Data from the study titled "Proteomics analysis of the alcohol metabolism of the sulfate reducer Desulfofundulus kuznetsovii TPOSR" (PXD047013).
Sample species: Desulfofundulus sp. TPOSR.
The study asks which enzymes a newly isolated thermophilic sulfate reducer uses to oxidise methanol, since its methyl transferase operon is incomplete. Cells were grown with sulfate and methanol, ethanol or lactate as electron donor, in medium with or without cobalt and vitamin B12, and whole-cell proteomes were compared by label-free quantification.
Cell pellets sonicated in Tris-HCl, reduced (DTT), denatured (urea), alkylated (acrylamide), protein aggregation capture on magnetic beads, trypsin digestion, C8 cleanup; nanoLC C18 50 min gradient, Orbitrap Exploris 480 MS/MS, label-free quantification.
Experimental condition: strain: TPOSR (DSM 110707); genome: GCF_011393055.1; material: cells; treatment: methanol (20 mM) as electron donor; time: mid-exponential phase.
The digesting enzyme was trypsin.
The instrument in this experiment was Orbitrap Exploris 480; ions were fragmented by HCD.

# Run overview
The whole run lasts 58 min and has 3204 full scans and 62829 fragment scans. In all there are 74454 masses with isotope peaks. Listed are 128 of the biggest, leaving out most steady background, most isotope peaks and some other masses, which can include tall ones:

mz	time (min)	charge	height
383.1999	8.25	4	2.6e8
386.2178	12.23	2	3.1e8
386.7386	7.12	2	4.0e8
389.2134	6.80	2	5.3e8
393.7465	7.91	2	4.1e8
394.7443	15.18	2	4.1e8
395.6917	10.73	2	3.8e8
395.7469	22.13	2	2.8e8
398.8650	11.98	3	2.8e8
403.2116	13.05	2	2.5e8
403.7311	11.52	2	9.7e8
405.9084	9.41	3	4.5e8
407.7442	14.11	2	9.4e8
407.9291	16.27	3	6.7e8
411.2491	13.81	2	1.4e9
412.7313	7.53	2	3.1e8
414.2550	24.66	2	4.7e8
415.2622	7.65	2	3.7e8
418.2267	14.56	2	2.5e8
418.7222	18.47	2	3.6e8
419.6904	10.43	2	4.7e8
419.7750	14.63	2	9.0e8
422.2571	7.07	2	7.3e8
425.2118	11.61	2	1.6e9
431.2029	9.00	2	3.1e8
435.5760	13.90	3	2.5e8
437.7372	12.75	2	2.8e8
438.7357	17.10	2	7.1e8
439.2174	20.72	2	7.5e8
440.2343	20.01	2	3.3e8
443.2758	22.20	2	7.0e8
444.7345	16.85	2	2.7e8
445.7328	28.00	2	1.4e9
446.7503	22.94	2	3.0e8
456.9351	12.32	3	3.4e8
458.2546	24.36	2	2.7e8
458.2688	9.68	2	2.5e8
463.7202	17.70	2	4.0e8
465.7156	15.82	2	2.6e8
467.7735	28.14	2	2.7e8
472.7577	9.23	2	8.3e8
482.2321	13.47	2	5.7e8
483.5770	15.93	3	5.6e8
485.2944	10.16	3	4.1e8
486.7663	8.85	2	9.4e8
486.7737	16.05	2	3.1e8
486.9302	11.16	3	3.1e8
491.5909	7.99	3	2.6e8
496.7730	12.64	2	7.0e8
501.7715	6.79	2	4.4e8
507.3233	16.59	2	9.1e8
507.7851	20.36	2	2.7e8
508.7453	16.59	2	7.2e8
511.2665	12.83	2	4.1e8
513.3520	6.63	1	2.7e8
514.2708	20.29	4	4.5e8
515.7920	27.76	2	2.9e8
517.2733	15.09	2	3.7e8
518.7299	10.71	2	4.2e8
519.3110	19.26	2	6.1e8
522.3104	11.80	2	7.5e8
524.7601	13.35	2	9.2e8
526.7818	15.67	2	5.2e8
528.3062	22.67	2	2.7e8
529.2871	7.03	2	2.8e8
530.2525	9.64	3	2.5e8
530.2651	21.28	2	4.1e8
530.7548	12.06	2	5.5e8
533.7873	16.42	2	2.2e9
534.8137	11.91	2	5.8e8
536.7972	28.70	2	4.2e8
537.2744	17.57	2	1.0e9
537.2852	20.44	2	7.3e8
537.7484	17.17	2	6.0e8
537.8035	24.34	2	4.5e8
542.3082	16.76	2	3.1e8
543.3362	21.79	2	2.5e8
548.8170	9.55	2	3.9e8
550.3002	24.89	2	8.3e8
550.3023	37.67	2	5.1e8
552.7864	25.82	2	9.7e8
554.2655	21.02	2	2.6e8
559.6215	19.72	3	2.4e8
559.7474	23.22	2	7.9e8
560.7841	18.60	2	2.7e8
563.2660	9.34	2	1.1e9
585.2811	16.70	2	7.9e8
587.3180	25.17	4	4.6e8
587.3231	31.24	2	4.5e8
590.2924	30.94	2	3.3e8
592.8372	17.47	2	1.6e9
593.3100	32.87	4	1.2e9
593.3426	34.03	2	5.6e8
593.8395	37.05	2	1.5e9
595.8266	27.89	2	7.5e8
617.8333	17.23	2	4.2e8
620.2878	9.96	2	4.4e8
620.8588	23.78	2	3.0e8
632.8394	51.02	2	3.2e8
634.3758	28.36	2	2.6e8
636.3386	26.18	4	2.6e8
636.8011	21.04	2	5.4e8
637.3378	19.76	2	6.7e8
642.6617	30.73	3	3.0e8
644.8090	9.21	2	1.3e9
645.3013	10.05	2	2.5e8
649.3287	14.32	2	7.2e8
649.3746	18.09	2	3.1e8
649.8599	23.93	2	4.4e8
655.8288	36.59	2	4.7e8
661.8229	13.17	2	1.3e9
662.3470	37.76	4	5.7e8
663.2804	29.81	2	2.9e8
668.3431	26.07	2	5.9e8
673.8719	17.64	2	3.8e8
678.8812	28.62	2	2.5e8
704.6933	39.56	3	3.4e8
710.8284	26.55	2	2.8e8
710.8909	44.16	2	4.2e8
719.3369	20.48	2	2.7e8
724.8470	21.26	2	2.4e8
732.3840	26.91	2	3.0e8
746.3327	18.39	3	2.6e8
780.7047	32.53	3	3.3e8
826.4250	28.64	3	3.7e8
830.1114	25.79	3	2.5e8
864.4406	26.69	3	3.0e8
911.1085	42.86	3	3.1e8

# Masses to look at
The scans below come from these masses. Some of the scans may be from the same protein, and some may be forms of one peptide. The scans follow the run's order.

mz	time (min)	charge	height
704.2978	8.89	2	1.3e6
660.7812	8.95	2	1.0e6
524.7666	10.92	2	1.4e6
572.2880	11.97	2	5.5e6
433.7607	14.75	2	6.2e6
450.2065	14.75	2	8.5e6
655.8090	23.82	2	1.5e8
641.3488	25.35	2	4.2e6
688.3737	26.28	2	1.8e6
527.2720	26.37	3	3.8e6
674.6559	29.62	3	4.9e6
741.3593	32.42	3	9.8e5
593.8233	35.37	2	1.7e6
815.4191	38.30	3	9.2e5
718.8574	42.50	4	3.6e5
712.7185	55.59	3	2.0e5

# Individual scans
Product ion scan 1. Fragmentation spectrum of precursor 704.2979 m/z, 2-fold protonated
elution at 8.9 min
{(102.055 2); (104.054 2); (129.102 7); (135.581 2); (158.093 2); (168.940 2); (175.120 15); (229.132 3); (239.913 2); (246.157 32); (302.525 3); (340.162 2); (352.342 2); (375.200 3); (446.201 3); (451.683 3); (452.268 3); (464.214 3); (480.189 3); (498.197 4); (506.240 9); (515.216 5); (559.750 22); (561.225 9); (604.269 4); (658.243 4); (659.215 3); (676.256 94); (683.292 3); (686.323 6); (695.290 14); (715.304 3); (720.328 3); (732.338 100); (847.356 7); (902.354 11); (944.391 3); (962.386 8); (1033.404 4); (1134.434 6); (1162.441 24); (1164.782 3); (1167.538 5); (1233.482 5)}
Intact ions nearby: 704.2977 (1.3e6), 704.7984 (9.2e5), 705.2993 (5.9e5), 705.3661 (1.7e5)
Likeliest peptide: SSDRDDPEMEAR
Assignment confidence: near certain, 99%
From: Phosphomethylpyrimidine synthase (SAMN02745219_03345, A0A1M6M783, Desulfofundulus thermosubterraneus)
Assigned peaks: Imm-E = 102.055 | Imm-M = 104.054 | y1-NH3+ = 158.093 | y1+ = 175.120 | y2-NH3+ = 229.132 | y2+ = 246.157 | y3+ = 375.200 | b4+ = 446.201 | b8++ = 451.683 | y4+ = 506.240 | y9++ = 559.750 | b5+ = 561.225 | b6-H2O+ = 658.243 | b6+ = 676.256 | parent-H2O++ = 695.290 | y6-NH3+ = 715.304 | y6+ = 732.338 | y7+ = 847.356 | b8+ = 902.354 | y8-H2O+ = 944.391 | y8+ = 962.386 | b9+ = 1033.404 | a10+ = 1134.434 | b10+ = 1162.441 | b11+ = 1233.482

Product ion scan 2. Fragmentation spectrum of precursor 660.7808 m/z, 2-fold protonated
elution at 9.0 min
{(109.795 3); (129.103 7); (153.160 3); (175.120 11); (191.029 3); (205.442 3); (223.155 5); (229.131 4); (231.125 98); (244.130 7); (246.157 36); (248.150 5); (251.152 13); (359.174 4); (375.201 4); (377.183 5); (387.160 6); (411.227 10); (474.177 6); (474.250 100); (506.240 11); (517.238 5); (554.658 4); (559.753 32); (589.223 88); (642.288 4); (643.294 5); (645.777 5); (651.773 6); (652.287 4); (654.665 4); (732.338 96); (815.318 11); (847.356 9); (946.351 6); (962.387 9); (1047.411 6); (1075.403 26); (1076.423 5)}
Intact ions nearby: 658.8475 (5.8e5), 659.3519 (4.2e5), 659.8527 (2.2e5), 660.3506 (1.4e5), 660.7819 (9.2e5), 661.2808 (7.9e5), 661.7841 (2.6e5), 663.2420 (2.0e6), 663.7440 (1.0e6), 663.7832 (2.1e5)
Relative to scan 1, this peptide measures about 87.03 Da lighter. The peaks in common include scan 1's y1+, y2+, y3+, y4+, y6+, y7+, y8+ and y9++. Moved by the same mass: scan 1's b4+ to 359.174 (b3+ here), b6+ to 589.223 (b5+ here), b8+ to 815.318 (b7+ here), b9+ to 946.351 (b8+ here), b10+ to 1075.403 (b9+ here).
Likeliest peptide: SDRDDPEMEAR
Assignment confidence: near certain, 99%
From: Phosphomethylpyrimidine synthase (SAMN02745219_03345, A0A1M6M783, Desulfofundulus thermosubterraneus)
Assigned peaks: y1+ = 175.120 | y2-NH3+ = 229.131 | y2+ = 246.157 | b3+ = 359.174 | y3+ = 375.201 | y4+ = 506.240 | y9++ = 559.753 | b5+ = 589.223 | parent-H2O++ = 651.773 | y6+ = 732.338 | b7+ = 815.318 | y7+ = 847.356 | b8+ = 946.351 | y8+ = 962.387 | a9+ = 1047.411 | b9+ = 1075.403

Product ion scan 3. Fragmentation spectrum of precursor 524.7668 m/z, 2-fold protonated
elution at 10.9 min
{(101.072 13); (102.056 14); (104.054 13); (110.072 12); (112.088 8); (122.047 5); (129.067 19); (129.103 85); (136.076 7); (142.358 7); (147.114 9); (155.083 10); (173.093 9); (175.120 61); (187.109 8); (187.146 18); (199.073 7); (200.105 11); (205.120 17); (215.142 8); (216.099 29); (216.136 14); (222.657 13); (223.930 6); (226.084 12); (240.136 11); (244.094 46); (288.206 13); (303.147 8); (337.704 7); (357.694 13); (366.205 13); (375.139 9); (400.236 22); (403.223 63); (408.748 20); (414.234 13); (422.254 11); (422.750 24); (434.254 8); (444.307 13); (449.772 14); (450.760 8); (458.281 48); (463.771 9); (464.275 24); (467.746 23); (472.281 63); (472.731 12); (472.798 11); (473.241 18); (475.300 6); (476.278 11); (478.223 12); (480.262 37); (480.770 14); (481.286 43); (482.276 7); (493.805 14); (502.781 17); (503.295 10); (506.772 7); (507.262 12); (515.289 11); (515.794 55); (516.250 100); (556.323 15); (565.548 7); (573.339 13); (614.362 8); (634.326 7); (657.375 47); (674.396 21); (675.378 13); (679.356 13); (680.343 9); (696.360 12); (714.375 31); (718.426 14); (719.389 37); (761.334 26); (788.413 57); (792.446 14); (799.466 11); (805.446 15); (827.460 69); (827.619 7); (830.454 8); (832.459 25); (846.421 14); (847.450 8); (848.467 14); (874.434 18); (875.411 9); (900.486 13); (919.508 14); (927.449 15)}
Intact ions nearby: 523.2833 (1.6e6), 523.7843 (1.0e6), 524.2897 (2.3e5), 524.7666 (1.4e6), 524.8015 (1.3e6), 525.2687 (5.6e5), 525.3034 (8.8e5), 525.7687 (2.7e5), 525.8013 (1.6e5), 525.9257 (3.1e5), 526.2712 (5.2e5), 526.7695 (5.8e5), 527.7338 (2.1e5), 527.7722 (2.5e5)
Likeliest peptide: NEMTERIR
Assignment confidence: near certain, 99%
From: Hydrogenase iron-sulfur subunit (GFC01_12505, A0A6N7ISM8, Desulfofundulus thermobenzoicus)
Assigned peaks: Imm-E = 102.056 | Imm-M = 104.054 | Imm-R-NH3 = 112.088 | y1+ = 175.120 | a2+ = 216.099 | b2-H2O+ = 226.084 | b2+ = 244.094 | y2+ = 288.206 | y5++ = 337.704 | b3+ = 375.139 | y6++ = 403.223 | y3+ = 444.307 | y7++ = 467.746 | parent-NH3++ = 516.250 | y4-NH3+ = 556.323 | y4+ = 573.339 | y5-NH3+ = 657.375 | y5+ = 674.396 | b6+ = 761.334 | y6-NH3+ = 788.413 | y6+ = 805.446

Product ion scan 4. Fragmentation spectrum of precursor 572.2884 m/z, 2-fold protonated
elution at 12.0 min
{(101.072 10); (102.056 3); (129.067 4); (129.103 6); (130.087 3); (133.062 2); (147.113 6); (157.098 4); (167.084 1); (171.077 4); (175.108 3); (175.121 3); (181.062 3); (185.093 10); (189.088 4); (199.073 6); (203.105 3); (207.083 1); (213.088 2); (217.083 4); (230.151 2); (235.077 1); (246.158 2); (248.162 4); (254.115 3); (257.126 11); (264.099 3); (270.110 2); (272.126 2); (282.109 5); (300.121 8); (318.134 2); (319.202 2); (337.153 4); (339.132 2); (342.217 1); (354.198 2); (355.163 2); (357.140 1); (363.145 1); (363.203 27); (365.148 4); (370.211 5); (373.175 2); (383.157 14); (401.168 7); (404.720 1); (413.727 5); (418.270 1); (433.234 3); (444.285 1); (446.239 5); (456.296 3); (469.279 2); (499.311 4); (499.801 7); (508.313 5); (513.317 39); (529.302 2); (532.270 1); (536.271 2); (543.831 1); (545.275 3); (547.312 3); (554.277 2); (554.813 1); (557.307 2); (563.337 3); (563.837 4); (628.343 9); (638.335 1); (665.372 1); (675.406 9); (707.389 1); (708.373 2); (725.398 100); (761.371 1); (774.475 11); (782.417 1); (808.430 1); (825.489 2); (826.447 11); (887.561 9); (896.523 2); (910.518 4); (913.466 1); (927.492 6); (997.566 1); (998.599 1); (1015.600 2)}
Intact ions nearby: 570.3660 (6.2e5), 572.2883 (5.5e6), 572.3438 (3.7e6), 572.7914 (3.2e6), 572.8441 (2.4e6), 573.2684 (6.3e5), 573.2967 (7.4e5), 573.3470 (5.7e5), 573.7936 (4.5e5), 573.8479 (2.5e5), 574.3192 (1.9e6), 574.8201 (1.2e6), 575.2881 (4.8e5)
Likeliest peptide: ESTTPDGPIAR
Assignment confidence: near certain, 99%
From: Methylmalonyl-CoA epimerase (SAMN02745219_00418, A0A1M6BJE1, Desulfofundulus thermosubterraneus)
Assigned peaks: a1+ = 102.056 | internal-TT-CO = 175.108 | y1+ = 175.121 | internal-PD-CO = 185.093 | a2+ = 189.088 | b2-H2O+ = 199.073 | internal-TT = 203.105 | internal-PD = 213.088 | b2+ = 217.083 | y2+ = 246.158 | internal-PDG = 270.110 | b3-H2O+ = 300.121 | b3+ = 318.134 | y3-NH3+ = 342.217 | y7-H2O++ = 354.198 | y7++ = 363.203 | b4-H2O+ = 401.168 | y8-H2O++ = 404.720 | y8++ = 413.727 | y4+ = 456.296 | y5+ = 513.317 | y6+ = 628.343 | y7-H2O+ = 707.389 | y7-NH3+ = 708.373 | y7+ = 725.398 | y8-H2O+ = 808.430 | y8+ = 826.447 | y9+ = 927.492

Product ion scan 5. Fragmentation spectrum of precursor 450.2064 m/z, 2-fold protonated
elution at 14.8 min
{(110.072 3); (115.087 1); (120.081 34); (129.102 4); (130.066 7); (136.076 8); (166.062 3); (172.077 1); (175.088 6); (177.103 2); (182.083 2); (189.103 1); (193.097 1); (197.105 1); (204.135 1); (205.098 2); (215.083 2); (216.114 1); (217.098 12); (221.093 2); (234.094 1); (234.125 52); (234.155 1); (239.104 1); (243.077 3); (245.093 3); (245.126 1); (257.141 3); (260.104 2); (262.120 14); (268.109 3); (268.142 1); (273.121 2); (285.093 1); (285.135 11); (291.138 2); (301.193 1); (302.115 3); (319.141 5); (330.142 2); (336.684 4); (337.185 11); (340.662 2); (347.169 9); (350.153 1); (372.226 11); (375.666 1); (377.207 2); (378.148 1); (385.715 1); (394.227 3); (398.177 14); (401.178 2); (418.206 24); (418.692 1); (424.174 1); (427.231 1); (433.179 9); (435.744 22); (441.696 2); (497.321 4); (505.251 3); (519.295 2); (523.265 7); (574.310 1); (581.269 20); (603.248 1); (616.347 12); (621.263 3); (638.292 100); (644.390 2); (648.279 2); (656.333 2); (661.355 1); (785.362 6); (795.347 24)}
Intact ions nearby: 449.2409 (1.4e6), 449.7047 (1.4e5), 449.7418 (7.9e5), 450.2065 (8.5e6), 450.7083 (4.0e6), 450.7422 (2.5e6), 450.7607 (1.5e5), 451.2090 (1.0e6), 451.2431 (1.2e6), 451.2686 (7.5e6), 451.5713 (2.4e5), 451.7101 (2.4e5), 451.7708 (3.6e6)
Likeliest peptide: NFGYAGRD
Assignment confidence: near certain, 99%
From: GTPase Era (era, A0A1M6A856, Desulfofundulus thermosubterraneus)
Assigned peaks: Imm-F = 120.081 | Imm-Y = 136.076 | internal-FG-CO = 177.103 | internal-GY-CO = 193.097 | internal-FG = 205.098 | internal-GY = 221.093 | a2+ = 234.125 | b2-NH3+ = 245.093 | b2+ = 262.120 | y2-NH3+ = 273.121 | y5++ = 291.138 | b3-NH3+ = 302.115 | b3+ = 319.141 | y3-NH3+ = 330.142 | y3+ = 347.169 | y4-NH3+ = 401.178 | y4+ = 418.206 | parent-NH3++ = 441.696 | y5+ = 581.269 | y6-NH3+ = 621.263 | y6+ = 638.292 | y7+ = 785.362

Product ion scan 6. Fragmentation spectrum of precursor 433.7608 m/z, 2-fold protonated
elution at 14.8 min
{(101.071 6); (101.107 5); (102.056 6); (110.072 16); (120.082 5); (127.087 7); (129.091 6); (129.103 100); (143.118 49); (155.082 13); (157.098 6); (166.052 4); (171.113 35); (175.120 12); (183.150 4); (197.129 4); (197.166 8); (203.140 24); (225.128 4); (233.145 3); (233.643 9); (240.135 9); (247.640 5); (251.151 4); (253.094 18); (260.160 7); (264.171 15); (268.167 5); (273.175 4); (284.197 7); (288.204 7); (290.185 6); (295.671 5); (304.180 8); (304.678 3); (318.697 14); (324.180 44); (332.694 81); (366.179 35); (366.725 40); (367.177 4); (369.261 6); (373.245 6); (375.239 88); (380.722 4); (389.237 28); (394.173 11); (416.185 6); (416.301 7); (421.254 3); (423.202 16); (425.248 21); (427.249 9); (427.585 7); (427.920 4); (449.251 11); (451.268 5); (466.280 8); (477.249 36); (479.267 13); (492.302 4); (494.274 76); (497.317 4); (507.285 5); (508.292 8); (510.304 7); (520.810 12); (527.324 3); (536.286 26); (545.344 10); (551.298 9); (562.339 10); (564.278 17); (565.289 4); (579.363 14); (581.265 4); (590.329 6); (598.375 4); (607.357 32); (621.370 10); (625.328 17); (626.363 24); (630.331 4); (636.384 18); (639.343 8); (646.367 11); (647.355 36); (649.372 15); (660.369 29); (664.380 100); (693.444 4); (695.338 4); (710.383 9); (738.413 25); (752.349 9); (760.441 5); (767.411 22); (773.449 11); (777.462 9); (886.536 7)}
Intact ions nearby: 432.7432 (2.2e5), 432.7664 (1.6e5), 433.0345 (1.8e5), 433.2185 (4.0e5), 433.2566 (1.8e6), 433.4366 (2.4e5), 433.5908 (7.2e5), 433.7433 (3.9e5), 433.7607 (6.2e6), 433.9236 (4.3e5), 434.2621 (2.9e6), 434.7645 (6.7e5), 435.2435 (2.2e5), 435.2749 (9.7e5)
Likeliest peptide: KIDHIGIA
Assignment confidence: near certain, 99%
From: Methylmalonyl-CoA epimerase (SAMN02745219_00418, A0A1M6BJE1, Desulfofundulus thermosubterraneus)
Assigned peaks: a1+ = 101.107 | Imm-H = 110.072 | y2+ = 203.140 | b4++ = 247.640 | y3+ = 260.160 | internal-IGI = 284.197 | b5-NH3++ = 295.671 | b5++ = 304.180 | b6-NH3++ = 324.180 | b6++ = 332.694 | internal-IDH = 366.179 | y4+ = 373.245 | b7-NH3++ = 380.722 | b7++ = 389.237 | internal-HIGI = 421.254 | internal-DHIG = 423.202 | parent-NH3++ = 425.248 | a4+ = 466.280 | b4-NH3+ = 477.249 | b4+ = 494.274 | y5+ = 510.304 | a5+ = 579.363 | b5-NH3+ = 590.329 | b5+ = 607.357 | y6+ = 625.328 | a6+ = 636.384 | b6-H2O+ = 646.367 | b6-NH3+ = 647.355 | b6+ = 664.380 | y7+ = 738.413 | b7-NH3+ = 760.441 | b7+ = 777.462

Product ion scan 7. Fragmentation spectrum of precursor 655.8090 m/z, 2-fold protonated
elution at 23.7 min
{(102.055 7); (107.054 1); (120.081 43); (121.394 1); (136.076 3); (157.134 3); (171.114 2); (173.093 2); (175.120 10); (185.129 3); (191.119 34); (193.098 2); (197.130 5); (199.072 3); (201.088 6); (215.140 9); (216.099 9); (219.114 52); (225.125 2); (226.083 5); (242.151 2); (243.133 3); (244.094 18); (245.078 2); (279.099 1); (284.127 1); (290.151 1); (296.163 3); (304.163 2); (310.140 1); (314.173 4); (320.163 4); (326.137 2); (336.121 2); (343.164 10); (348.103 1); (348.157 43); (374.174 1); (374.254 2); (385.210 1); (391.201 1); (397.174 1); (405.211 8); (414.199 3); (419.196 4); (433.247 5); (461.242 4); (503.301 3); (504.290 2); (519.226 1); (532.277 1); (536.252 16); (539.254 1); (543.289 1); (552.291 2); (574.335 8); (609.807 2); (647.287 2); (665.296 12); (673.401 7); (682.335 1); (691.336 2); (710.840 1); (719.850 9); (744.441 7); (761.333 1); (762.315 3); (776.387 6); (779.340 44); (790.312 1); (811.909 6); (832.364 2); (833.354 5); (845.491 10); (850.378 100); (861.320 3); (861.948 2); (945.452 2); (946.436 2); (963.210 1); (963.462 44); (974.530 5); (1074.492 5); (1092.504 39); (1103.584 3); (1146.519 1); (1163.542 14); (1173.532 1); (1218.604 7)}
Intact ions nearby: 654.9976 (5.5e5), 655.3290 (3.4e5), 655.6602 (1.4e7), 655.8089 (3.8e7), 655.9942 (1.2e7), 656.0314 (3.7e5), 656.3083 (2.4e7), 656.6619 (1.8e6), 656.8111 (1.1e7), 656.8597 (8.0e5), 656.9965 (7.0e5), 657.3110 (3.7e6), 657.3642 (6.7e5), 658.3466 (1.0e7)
Likeliest peptide: FAEIANEMTER
Assignment confidence: near certain, 99%
From: Hydrogenase iron-sulfur subunit (GFC01_12505, A0A6N7ISM8, Desulfofundulus thermobenzoicus)
Assigned peaks: Imm-E = 102.055 | Imm-F = 120.081 | internal-IA-CO = 157.134 | internal-AE-CO = 173.093 | y1+ = 175.120 | internal-IA = 185.129 | a2+ = 191.119 | internal-AE = 201.088 | internal-EI-CO = 215.140 | internal-NE-CO = 216.099 | b2+ = 219.114 | internal-EI-H2O = 225.125 | internal-NE-H2O = 226.083 | internal-EI = 243.133 | internal-NE = 244.094 | internal-AEI-H2O = 296.163 | y2+ = 304.163 | internal-AEI = 314.173 | a3+ = 320.163 | b3+ = 348.157 | internal-AEIA = 385.210 | y3+ = 405.211 | a4+ = 433.247 | b4+ = 461.242 | y4-NH3+ = 519.226 | b5+ = 532.277 | y4+ = 536.252 | y5+ = 665.296 | y6-H2O+ = 761.333 | y6-NH3+ = 762.315 | y6+ = 779.340 | y7-H2O+ = 832.364 | y7-NH3+ = 833.354 | y7+ = 850.378 | y8-H2O+ = 945.452 | y8-NH3+ = 946.436 | y8+ = 963.462 | y9-H2O+ = 1074.492 | y9+ = 1092.504 | y10-NH3+ = 1146.519 | y10+ = 1163.542

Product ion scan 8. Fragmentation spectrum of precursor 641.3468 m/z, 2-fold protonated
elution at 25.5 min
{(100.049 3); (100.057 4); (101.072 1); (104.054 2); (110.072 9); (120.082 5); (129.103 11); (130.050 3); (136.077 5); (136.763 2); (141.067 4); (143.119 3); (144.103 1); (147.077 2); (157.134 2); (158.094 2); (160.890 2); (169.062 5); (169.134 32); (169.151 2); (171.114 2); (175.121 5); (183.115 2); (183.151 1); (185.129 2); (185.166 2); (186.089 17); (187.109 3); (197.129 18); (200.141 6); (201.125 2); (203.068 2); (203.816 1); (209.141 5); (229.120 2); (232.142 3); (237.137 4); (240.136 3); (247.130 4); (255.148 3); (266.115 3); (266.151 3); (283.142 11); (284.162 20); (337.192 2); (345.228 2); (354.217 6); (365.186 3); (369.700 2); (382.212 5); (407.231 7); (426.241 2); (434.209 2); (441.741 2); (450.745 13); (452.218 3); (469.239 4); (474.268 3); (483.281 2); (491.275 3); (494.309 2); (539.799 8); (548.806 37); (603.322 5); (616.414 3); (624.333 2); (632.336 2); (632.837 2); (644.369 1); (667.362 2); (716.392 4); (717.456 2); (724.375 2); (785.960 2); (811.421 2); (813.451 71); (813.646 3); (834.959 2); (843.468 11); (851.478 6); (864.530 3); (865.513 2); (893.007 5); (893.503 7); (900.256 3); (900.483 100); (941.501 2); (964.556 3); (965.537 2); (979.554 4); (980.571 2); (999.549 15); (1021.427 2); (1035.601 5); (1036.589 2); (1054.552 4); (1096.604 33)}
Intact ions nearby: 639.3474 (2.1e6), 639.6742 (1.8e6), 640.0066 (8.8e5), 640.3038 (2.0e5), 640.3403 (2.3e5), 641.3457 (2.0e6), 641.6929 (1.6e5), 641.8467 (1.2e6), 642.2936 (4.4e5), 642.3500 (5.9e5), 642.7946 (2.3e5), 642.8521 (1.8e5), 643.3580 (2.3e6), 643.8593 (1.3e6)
Likeliest peptide: ANPVSPIEEIGR
Assignment confidence: near certain, 99%
From: ADP-ribosyl-[dinitrogen reductase] hydrolase (SAMN02745219_01424, A0A1M6FAJ8, Desulfofundulus thermosubterraneus)
Assigned peaks: internal-IG-CO = 143.119 | a2+ = 158.094 | b2-NH3+ = 169.062 | internal-PV-CO = 169.134 | internal-IG = 171.114 | y1+ = 175.121 | b2+ = 186.089 | internal-VS = 187.109 | internal-PV = 197.129 | y2+ = 232.142 | a3+ = 255.148 | b3-NH3+ = 266.115 | internal-PVS-H2O = 266.151 | b3+ = 283.142 | internal-PVS = 284.162 | y3+ = 345.228 | a4+ = 354.217 | b4-NH3+ = 365.186 | b4+ = 382.212 | y7++ = 407.231 | y8-H2O++ = 441.741 | y8++ = 450.745 | b5-NH3+ = 452.218 | b5+ = 469.239 | y4+ = 474.268 | y9-H2O++ = 491.275 | y10-H2O++ = 539.799 | y10++ = 548.806 | y5+ = 603.322 | parent-H2O++ = 632.336 | parent-NH3++ = 632.837 | y6+ = 716.392 | y7+ = 813.451 | y8+ = 900.483 | y9+ = 999.549 | y10+ = 1096.604

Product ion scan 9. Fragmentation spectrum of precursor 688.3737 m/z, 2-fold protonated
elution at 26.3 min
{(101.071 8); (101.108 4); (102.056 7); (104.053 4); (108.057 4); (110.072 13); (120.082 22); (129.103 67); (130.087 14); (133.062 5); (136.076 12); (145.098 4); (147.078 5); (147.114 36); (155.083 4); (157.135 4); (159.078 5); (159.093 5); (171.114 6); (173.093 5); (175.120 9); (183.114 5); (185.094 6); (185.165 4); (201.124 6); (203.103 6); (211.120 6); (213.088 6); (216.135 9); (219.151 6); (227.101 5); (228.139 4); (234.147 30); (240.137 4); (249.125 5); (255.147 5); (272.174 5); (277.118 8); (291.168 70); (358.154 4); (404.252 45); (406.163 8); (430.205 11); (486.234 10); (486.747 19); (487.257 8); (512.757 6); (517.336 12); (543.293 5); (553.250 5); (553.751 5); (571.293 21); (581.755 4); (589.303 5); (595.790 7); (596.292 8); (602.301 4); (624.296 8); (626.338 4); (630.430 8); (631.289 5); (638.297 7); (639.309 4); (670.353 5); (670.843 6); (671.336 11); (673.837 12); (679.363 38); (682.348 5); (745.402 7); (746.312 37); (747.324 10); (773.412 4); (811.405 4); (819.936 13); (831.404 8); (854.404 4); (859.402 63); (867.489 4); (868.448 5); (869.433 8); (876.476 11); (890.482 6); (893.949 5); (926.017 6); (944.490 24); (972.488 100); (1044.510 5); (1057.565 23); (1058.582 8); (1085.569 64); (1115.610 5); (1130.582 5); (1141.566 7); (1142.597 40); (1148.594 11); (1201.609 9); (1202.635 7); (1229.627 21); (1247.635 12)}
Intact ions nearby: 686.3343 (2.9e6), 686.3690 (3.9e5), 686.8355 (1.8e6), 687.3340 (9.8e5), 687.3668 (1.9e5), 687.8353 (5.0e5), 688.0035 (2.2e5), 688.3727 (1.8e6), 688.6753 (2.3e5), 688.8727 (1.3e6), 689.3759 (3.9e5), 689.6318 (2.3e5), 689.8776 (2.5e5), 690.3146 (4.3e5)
Likeliest peptide: AREEMELLLGSK
Assignment confidence: near certain, 99%
From: GTPase Era (era, A0A1M6A856, Desulfofundulus thermosubterraneus)
Assigned peaks: Imm-K = 101.108 | Imm-E = 102.056 | Imm-M = 104.053 | y1-H2O+ = 129.103 | y1-NH3+ = 130.087 | y1+ = 147.114 | internal-LG = 171.114 | b2-NH3+ = 211.120 | y2-H2O+ = 216.135 | y2+ = 234.147 | y3+ = 291.168 | y4+ = 404.252 | b7++ = 430.205 | b4+ = 486.234 | b8++ = 486.747 | y5+ = 517.336 | b9++ = 543.293 | parent-H2O++ = 679.363 | b6+ = 746.312 | a7+ = 831.404 | b7+ = 859.402 | a8+ = 944.490 | b8+ = 972.488 | b9+ = 1085.569 | y10-H2O+ = 1130.582 | b10+ = 1142.597 | y10+ = 1148.594 | b11+ = 1229.627

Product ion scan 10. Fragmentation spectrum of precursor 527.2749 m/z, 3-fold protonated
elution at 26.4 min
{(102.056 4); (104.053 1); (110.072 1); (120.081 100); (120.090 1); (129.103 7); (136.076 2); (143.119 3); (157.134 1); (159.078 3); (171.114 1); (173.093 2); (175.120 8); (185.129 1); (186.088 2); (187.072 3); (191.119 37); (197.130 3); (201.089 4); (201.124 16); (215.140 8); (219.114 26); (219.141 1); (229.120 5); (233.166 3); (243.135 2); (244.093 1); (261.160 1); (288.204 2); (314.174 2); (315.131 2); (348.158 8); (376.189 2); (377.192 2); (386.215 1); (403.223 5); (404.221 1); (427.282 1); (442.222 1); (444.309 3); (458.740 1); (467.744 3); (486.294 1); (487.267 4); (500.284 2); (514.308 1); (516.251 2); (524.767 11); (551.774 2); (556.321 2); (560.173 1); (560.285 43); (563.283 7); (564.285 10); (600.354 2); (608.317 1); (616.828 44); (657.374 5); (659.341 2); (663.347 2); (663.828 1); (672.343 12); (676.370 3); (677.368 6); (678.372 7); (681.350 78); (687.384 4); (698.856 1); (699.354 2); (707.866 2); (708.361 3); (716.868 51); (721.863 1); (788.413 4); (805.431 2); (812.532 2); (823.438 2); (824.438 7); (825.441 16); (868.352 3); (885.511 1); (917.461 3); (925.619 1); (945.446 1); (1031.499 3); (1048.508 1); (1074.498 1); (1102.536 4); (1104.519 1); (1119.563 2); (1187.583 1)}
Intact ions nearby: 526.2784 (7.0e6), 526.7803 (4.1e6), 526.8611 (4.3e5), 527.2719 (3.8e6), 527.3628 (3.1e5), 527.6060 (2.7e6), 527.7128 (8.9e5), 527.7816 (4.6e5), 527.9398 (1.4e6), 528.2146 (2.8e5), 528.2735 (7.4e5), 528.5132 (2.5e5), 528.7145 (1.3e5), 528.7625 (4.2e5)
Relative to scan 7, this peptide measures about 269.20 Da heavier. The peaks in common include that scan's b2+, b3+ and y1+. Moved by the same mass: scan 7's y7+ to 1119.563 (y9+ here).
Likeliest peptide: FAEIANEMTERIR
Assignment confidence: very likely, 90%
From: Hydrogenase iron-sulfur subunit (GFC01_12505, A0A6N7ISM8, Desulfofundulus thermobenzoicus)
Assigned peaks: Imm-E = 102.056 | Imm-M = 104.053 | Imm-F = 120.081 | internal-IA-CO = 157.134 | internal-AE-CO = 173.093 | y1+ = 175.120 | internal-IA = 185.129 | internal-AN = 186.088 | a2+ = 191.119 | internal-AE = 201.089 | internal-EI-CO = 215.140 | b2+ = 219.114 | internal-EI = 243.135 | internal-NE = 244.093 | y2+ = 288.204 | internal-AEI = 314.174 | internal-ANE = 315.131 | b3+ = 348.158 | y6++ = 403.223 | y3-NH3+ = 427.282 | y3+ = 444.309 | y7-H2O++ = 458.740 | y7++ = 467.744 | internal-TERI = 500.284 | y8-NH3++ = 516.251 | y8++ = 524.767 | y9-NH3++ = 551.774 | y4-NH3+ = 556.321 | y9++ = 560.285 | y10-NH3++ = 608.317 | y10++ = 616.828 | y5-NH3+ = 657.374 | y11-H2O++ = 672.343 | y11++ = 681.350 | y12-H2O++ = 707.866 | y12-NH3++ = 708.361 | y12++ = 716.868 | y6-NH3+ = 788.413 | y7-NH3+ = 917.461 | y8-NH3+ = 1031.499 | y9-NH3+ = 1102.536 | y9+ = 1119.563

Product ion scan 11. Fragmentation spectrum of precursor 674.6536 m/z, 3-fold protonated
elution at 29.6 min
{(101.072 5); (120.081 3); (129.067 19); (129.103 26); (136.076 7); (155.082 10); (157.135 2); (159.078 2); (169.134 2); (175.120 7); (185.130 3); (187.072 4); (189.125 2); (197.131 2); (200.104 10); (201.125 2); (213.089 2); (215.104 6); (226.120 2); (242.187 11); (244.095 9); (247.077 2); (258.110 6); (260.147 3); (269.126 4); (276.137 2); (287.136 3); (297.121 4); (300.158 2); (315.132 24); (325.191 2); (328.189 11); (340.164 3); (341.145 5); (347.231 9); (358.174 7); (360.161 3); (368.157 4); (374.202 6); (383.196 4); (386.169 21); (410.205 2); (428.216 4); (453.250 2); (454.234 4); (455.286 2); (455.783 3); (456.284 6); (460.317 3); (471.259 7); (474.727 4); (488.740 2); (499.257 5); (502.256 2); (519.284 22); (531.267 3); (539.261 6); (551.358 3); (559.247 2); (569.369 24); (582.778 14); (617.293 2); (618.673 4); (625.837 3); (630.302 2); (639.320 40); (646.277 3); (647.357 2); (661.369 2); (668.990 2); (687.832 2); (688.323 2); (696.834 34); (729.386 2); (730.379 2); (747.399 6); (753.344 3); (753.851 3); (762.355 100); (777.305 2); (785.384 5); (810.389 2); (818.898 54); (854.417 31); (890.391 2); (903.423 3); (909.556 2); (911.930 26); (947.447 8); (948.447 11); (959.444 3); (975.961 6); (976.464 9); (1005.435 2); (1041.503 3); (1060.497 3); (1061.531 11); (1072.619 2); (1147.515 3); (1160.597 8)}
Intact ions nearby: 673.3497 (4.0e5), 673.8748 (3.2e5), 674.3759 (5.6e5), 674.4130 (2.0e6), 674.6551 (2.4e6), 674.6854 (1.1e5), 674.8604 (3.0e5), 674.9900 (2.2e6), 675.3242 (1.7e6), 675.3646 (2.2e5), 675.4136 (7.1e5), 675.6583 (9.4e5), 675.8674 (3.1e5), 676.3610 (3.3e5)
Likeliest peptide: AGADAIMDLSTGGDIDGMRR
Assignment confidence: near certain, 99%
From: Phosphomethylpyrimidine synthase (SAMN02745219_03345, A0A1M6M783, Desulfofundulus thermosubterraneus)
Assigned peaks: a2+ = 101.072 | b2+ = 129.067 | internal-AI-CO = 157.135 | internal-TG = 159.078 | y1+ = 175.120 | internal-AI = 185.130 | internal-AD = 187.072 | b3+ = 200.104 | internal-LS = 201.125 | internal-GAD = 244.095 | internal-MD = 247.077 | internal-ADA = 258.110 | y4++ = 260.147 | a4+ = 287.136 | b4-H2O+ = 297.121 | internal-DAI = 300.158 | b4+ = 315.132 | a5+ = 358.174 | internal-IMD = 360.161 | b5-H2O+ = 368.157 | y6++ = 374.202 | b5+ = 386.169 | a6+ = 471.259 | y9++ = 488.740 | b6+ = 499.257 | y4-NH3+ = 502.256 | y4+ = 519.284 | y10++ = 539.261 | y11++ = 582.778 | y12++ = 639.320 | y13-H2O++ = 687.832 | y13-NH3++ = 688.323 | y13++ = 696.834 | y6-H2O+ = 729.386 | y6+ = 747.399 | y14-H2O++ = 753.344 | y14-H2O++ isotope = 753.851 | y14++ = 762.355 | y15-NH3++ = 810.389 | y15++ = 818.898 | y16++ = 854.417 | y17-NH3++ = 903.423 | y17++ = 911.930 | y18++ = 947.447 | y9-NH3+ = 959.444 | y19++ = 975.961 | y9+ = 976.464 | y10-NH3+ = 1060.497 | y11-NH3+ = 1147.515

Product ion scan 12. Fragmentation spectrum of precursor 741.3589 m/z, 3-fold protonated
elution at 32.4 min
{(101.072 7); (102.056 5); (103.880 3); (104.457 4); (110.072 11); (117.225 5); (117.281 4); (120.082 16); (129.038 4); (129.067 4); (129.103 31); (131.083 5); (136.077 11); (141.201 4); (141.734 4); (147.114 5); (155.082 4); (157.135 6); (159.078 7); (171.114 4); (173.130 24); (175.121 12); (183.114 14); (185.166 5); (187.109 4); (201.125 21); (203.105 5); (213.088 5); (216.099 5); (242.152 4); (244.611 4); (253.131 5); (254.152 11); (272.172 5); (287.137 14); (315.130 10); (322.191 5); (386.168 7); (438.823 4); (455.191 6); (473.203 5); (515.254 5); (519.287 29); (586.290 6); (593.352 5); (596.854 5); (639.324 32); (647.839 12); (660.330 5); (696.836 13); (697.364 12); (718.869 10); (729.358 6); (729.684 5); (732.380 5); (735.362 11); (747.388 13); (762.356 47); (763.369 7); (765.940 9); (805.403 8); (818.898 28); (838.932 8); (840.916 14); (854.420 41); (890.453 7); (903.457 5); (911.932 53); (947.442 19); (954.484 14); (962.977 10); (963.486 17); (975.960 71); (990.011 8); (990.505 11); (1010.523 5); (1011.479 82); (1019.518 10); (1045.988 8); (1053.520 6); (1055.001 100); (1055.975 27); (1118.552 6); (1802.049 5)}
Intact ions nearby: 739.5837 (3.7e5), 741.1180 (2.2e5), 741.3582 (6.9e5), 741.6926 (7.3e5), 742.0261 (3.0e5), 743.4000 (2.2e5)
Relative to scan 11, this peptide measures about 200.12 Da heavier. The peaks in common include scan 11's y12++, y13++, y14++, y15++, y16++, y17++, y18++ and y19++. Moved by the same mass: that scan's b4+ to 515.254 (b6+ here), b5+ to 586.290 (b7+ here).
Likeliest peptide: ISAGADAIMDLSTGGDIDGMRR
Assignment confidence: near certain, 99%
From: Phosphomethylpyrimidine synthase (SAMN02745219_03345, A0A1M6M783, Desulfofundulus thermosubterraneus)
Assigned peaks: internal-AG-CO = 101.072 | internal-AG = 129.067 | internal-SA-CO = 131.083 | internal-SA = 159.078 | a2+ = 173.130 | y1+ = 175.121 | b2-H2O+ = 183.114 | b2+ = 201.125 | internal-SAG = 216.099 | b3-H2O+ = 254.152 | internal-SAGA = 287.137 | internal-AGAD = 315.130 | b6+ = 515.254 | y4+ = 519.287 | b7+ = 586.290 | y12++ = 639.324 | y13++ = 696.836 | parent-H2O+++ = 735.362 | y6+ = 747.388 | y14++ = 762.356 | y15++ = 818.898 | y16++ = 854.420 | y17++ = 911.932 | y18++ = 947.442 | y19++ = 975.960 | y20++ = 1011.479 | y21-H2O++ = 1045.988 | y21++ = 1055.001

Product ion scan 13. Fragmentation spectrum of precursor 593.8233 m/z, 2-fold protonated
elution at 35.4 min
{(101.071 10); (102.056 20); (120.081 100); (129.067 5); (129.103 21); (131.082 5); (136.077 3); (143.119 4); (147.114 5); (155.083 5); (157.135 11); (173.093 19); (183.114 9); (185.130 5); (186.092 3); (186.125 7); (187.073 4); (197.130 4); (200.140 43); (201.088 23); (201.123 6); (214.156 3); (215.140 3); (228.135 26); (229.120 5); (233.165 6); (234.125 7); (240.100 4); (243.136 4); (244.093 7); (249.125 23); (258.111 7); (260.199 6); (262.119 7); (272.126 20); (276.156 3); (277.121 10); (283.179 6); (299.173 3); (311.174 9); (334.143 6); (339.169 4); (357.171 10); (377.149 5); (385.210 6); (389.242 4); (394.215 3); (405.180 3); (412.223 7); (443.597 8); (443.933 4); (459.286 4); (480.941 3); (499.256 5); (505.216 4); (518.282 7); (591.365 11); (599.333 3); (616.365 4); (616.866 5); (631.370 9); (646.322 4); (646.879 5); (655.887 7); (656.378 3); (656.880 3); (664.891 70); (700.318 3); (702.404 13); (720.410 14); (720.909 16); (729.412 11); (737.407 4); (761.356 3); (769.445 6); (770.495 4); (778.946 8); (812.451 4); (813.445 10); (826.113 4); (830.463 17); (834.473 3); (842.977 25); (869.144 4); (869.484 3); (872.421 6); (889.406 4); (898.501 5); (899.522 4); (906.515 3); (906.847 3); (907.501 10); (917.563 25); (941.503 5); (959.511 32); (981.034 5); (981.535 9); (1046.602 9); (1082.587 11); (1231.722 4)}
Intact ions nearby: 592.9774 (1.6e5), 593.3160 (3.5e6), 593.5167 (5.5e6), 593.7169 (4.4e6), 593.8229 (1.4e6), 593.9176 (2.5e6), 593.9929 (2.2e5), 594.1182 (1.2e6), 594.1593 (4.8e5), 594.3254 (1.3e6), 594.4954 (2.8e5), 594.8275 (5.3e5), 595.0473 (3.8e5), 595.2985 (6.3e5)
Likeliest peptide: NLEQALEELK
Assignment confidence: near certain, 99%
From: Methylmalonyl-CoA epimerase (SAMN02745219_00418, A0A1M6BJE1, Desulfofundulus thermosubterraneus)
Assigned peaks: Imm-Q = 101.071 | Imm-E = 102.056 | y1-H2O+ = 129.103 | y1+ = 147.114 | a2+ = 200.140 | b2+ = 228.135 | y2+ = 260.199 | b3-H2O+ = 339.169 | b3+ = 357.171 | y3+ = 389.242 | y4+ = 518.282 | y5+ = 631.370 | y6+ = 702.404 | y7-H2O+ = 812.451 | y7-NH3+ = 813.445 | y7+ = 830.463 | y8-H2O+ = 941.503 | y8+ = 959.511

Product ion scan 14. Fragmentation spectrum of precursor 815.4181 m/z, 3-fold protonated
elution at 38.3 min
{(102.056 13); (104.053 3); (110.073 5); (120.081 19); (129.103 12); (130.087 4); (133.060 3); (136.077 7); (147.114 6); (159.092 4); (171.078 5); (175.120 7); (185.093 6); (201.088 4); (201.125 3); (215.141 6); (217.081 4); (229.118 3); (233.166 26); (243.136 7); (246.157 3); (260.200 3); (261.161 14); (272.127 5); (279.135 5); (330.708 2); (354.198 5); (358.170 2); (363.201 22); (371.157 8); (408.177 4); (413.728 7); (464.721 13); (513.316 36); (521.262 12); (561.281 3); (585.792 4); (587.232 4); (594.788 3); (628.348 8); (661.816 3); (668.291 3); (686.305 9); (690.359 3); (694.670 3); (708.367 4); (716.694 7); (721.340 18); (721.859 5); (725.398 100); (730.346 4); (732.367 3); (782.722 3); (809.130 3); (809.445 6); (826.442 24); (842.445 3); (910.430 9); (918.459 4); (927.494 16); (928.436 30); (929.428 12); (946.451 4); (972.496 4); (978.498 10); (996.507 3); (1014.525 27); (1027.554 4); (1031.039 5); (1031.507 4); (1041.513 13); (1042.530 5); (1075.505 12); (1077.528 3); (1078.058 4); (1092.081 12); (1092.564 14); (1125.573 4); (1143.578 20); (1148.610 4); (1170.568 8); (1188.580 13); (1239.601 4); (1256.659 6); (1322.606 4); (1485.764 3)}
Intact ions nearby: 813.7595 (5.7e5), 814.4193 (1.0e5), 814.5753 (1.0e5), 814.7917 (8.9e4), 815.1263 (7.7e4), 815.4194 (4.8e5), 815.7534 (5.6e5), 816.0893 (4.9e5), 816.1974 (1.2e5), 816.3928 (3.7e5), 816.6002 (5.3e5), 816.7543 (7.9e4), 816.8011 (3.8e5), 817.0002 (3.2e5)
Against scan 4, this peptide measures about 1300.67 Da heavier. Shared peaks include scan 4's y2+, y5+, y6+, y7+, y7++, y8+, y8++ and y9+.
Likeliest peptide: FLPTGDSEVELLESTTPDGPIAR
Assignment confidence: near certain, 99%
From: Methylmalonyl-CoA epimerase (SAMN02745219_00418, A0A1M6BJE1, Desulfofundulus thermosubterraneus)
Assigned peaks: Imm-E = 102.056 | Imm-F = 120.081 | y1+ = 175.120 | internal-EV-CO = 201.125 | internal-EL-CO = 215.141 | internal-SE = 217.081 | internal-EV = 229.118 | a2+ = 233.166 | internal-EL = 243.136 | y2+ = 246.157 | b2+ = 261.161 | y7-H2O++ = 354.198 | y7++ = 363.201 | internal-PTGD = 371.157 | y8++ = 413.728 | y5+ = 513.316 | internal-PTGDSE = 587.232 | y6+ = 628.348 | y7-NH3+ = 708.367 | y7+ = 725.398 | y8+ = 826.442 | a9+ = 918.459 | y9+ = 927.494 | b9-H2O+ = 928.436 | b9+ = 946.451 | y10-H2O+ = 996.507 | y10+ = 1014.525 | b10+ = 1075.505 | y11-H2O+ = 1125.573 | y11+ = 1143.578 | b11-H2O+ = 1170.568 | b11+ = 1188.580 | y12-NH3+ = 1239.601 | y12+ = 1256.659

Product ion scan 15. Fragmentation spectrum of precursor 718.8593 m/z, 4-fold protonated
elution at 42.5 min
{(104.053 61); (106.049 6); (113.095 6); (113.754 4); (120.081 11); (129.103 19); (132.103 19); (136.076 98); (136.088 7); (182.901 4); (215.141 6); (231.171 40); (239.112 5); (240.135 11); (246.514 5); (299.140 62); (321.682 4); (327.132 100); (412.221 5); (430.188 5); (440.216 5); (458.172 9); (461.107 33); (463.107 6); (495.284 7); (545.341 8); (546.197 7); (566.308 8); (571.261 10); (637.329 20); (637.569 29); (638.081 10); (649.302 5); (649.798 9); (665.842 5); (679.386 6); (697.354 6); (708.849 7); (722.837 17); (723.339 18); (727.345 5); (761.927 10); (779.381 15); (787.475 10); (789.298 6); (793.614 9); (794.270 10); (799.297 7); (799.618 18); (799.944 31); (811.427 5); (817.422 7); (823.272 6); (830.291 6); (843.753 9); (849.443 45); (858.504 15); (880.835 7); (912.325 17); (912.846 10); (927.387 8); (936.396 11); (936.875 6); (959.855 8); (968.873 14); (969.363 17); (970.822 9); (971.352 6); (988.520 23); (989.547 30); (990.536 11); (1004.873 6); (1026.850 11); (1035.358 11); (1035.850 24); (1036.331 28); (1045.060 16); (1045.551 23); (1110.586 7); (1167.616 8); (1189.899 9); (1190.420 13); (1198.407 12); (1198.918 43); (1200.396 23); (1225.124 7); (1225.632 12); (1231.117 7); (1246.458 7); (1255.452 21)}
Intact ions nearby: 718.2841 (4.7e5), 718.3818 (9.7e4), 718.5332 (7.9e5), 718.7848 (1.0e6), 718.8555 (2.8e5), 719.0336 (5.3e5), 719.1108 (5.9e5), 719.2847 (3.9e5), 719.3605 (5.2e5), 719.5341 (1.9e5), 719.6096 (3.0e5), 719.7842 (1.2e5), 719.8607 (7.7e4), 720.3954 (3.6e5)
Likeliest peptide: unidentified

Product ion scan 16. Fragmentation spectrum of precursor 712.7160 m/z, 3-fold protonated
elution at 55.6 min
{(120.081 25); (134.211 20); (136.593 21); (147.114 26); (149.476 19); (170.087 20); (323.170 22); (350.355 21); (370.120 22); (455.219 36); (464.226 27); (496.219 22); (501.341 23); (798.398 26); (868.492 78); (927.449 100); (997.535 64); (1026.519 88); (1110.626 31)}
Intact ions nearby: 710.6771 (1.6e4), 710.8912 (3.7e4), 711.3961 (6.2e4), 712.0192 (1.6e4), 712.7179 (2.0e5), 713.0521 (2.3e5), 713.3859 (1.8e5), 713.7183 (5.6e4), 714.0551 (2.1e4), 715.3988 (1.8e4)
Likeliest peptide: KNTEPLDEVIEGFYQLIK
Assignment confidence: very likely, 90%
From: ADP-ribosyl-[dinitrogen reductase] hydrolase (SAMN02745219_01424, A0A1M6FAJ8, Desulfofundulus thermosubterraneus)
Assigned peaks: Imm-F = 120.081 | y1+ = 147.114 | b4-H2O+ = 455.219 | b8++ = 464.226 | internal-GFYQ = 496.219 | y4+ = 501.341 | b7+ = 798.398 | y7+ = 868.492 | b8+ = 927.449 | y8+ = 997.535 | b9+ = 1026.519 | y9+ = 1110.626

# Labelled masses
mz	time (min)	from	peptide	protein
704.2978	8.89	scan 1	SSDRDDPEMEAR	Phosphomethylpyrimidine synthase (A0A1M6M783)
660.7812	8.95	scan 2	SDRDDPEMEAR	Phosphomethylpyrimidine synthase (A0A1M6M783)
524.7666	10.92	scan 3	NEMTERIR	Hydrogenase iron-sulfur subunit (A0A6N7ISM8)
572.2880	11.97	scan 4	ESTTPDGPIAR	Methylmalonyl-CoA epimerase (A0A1M6BJE1)
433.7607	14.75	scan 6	KIDHIGIA	Methylmalonyl-CoA epimerase (A0A1M6BJE1)
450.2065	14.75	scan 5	NFGYAGRD	era
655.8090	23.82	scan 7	FAEIANEMTER	Hydrogenase iron-sulfur subunit (A0A6N7ISM8)
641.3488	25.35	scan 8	ANPVSPIEEIGR	ADP-ribosyl-[dinitrogen reductase] hydrolase (A0A1M6FAJ8)
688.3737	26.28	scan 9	AREEMELLLGSK	era
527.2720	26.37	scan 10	FAEIANEMTERIR	Hydrogenase iron-sulfur subunit (A0A6N7ISM8)
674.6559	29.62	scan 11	AGADAIMDLSTGGDIDGMRR	Phosphomethylpyrimidine synthase (A0A1M6M783)
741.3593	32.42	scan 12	ISAGADAIMDLSTGGDIDGMRR	Phosphomethylpyrimidine synthase (A0A1M6M783)
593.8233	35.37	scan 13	NLEQALEELK	Methylmalonyl-CoA epimerase (A0A1M6BJE1)
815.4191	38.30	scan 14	FLPTGDSEVELLESTTPDGPIAR	Methylmalonyl-CoA epimerase (A0A1M6BJE1)
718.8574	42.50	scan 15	not assigned	-
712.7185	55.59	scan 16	KNTEPLDEVIEGFYQLIK	ADP-ribosyl-[dinitrogen reductase] hydrolase (A0A1M6FAJ8)

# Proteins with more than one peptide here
- Scans 1, 2, 11 and 12: 4 peptides of Phosphomethylpyrimidine synthase (SAMN02745219_03345, A0A1M6M783, Desulfofundulus thermosubterraneus). These scans cover residues 70-81 and 87-108 of its 424 residues.
- Scans 3, 7 and 10: 3 peptides of Hydrogenase iron-sulfur subunit (GFC01_12505, A0A6N7ISM8, Desulfofundulus thermobenzoicus). These scans cover residues 115-127 of its 149 residues.
- Scans 4, 6, 13 and 14: 4 peptides of Methylmalonyl-CoA epimerase (SAMN02745219_00418, A0A1M6BJE1, Desulfofundulus thermosubterraneus). These scans cover residues 6-13, 47-69 and 87-96 of its 136 residues.
- Scans 5 and 9: 2 peptides of GTPase Era (era, A0A1M6A856, Desulfofundulus thermosubterraneus). These scans cover residues 260-271 and 293-300 of its 300 residues.
- Scans 8 and 16: 2 peptides of ADP-ribosyl-[dinitrogen reductase] hydrolase (SAMN02745219_01424, A0A1M6FAJ8, Desulfofundulus thermosubterraneus). These scans cover residues 69-80 and 292-309 of its 326 residues.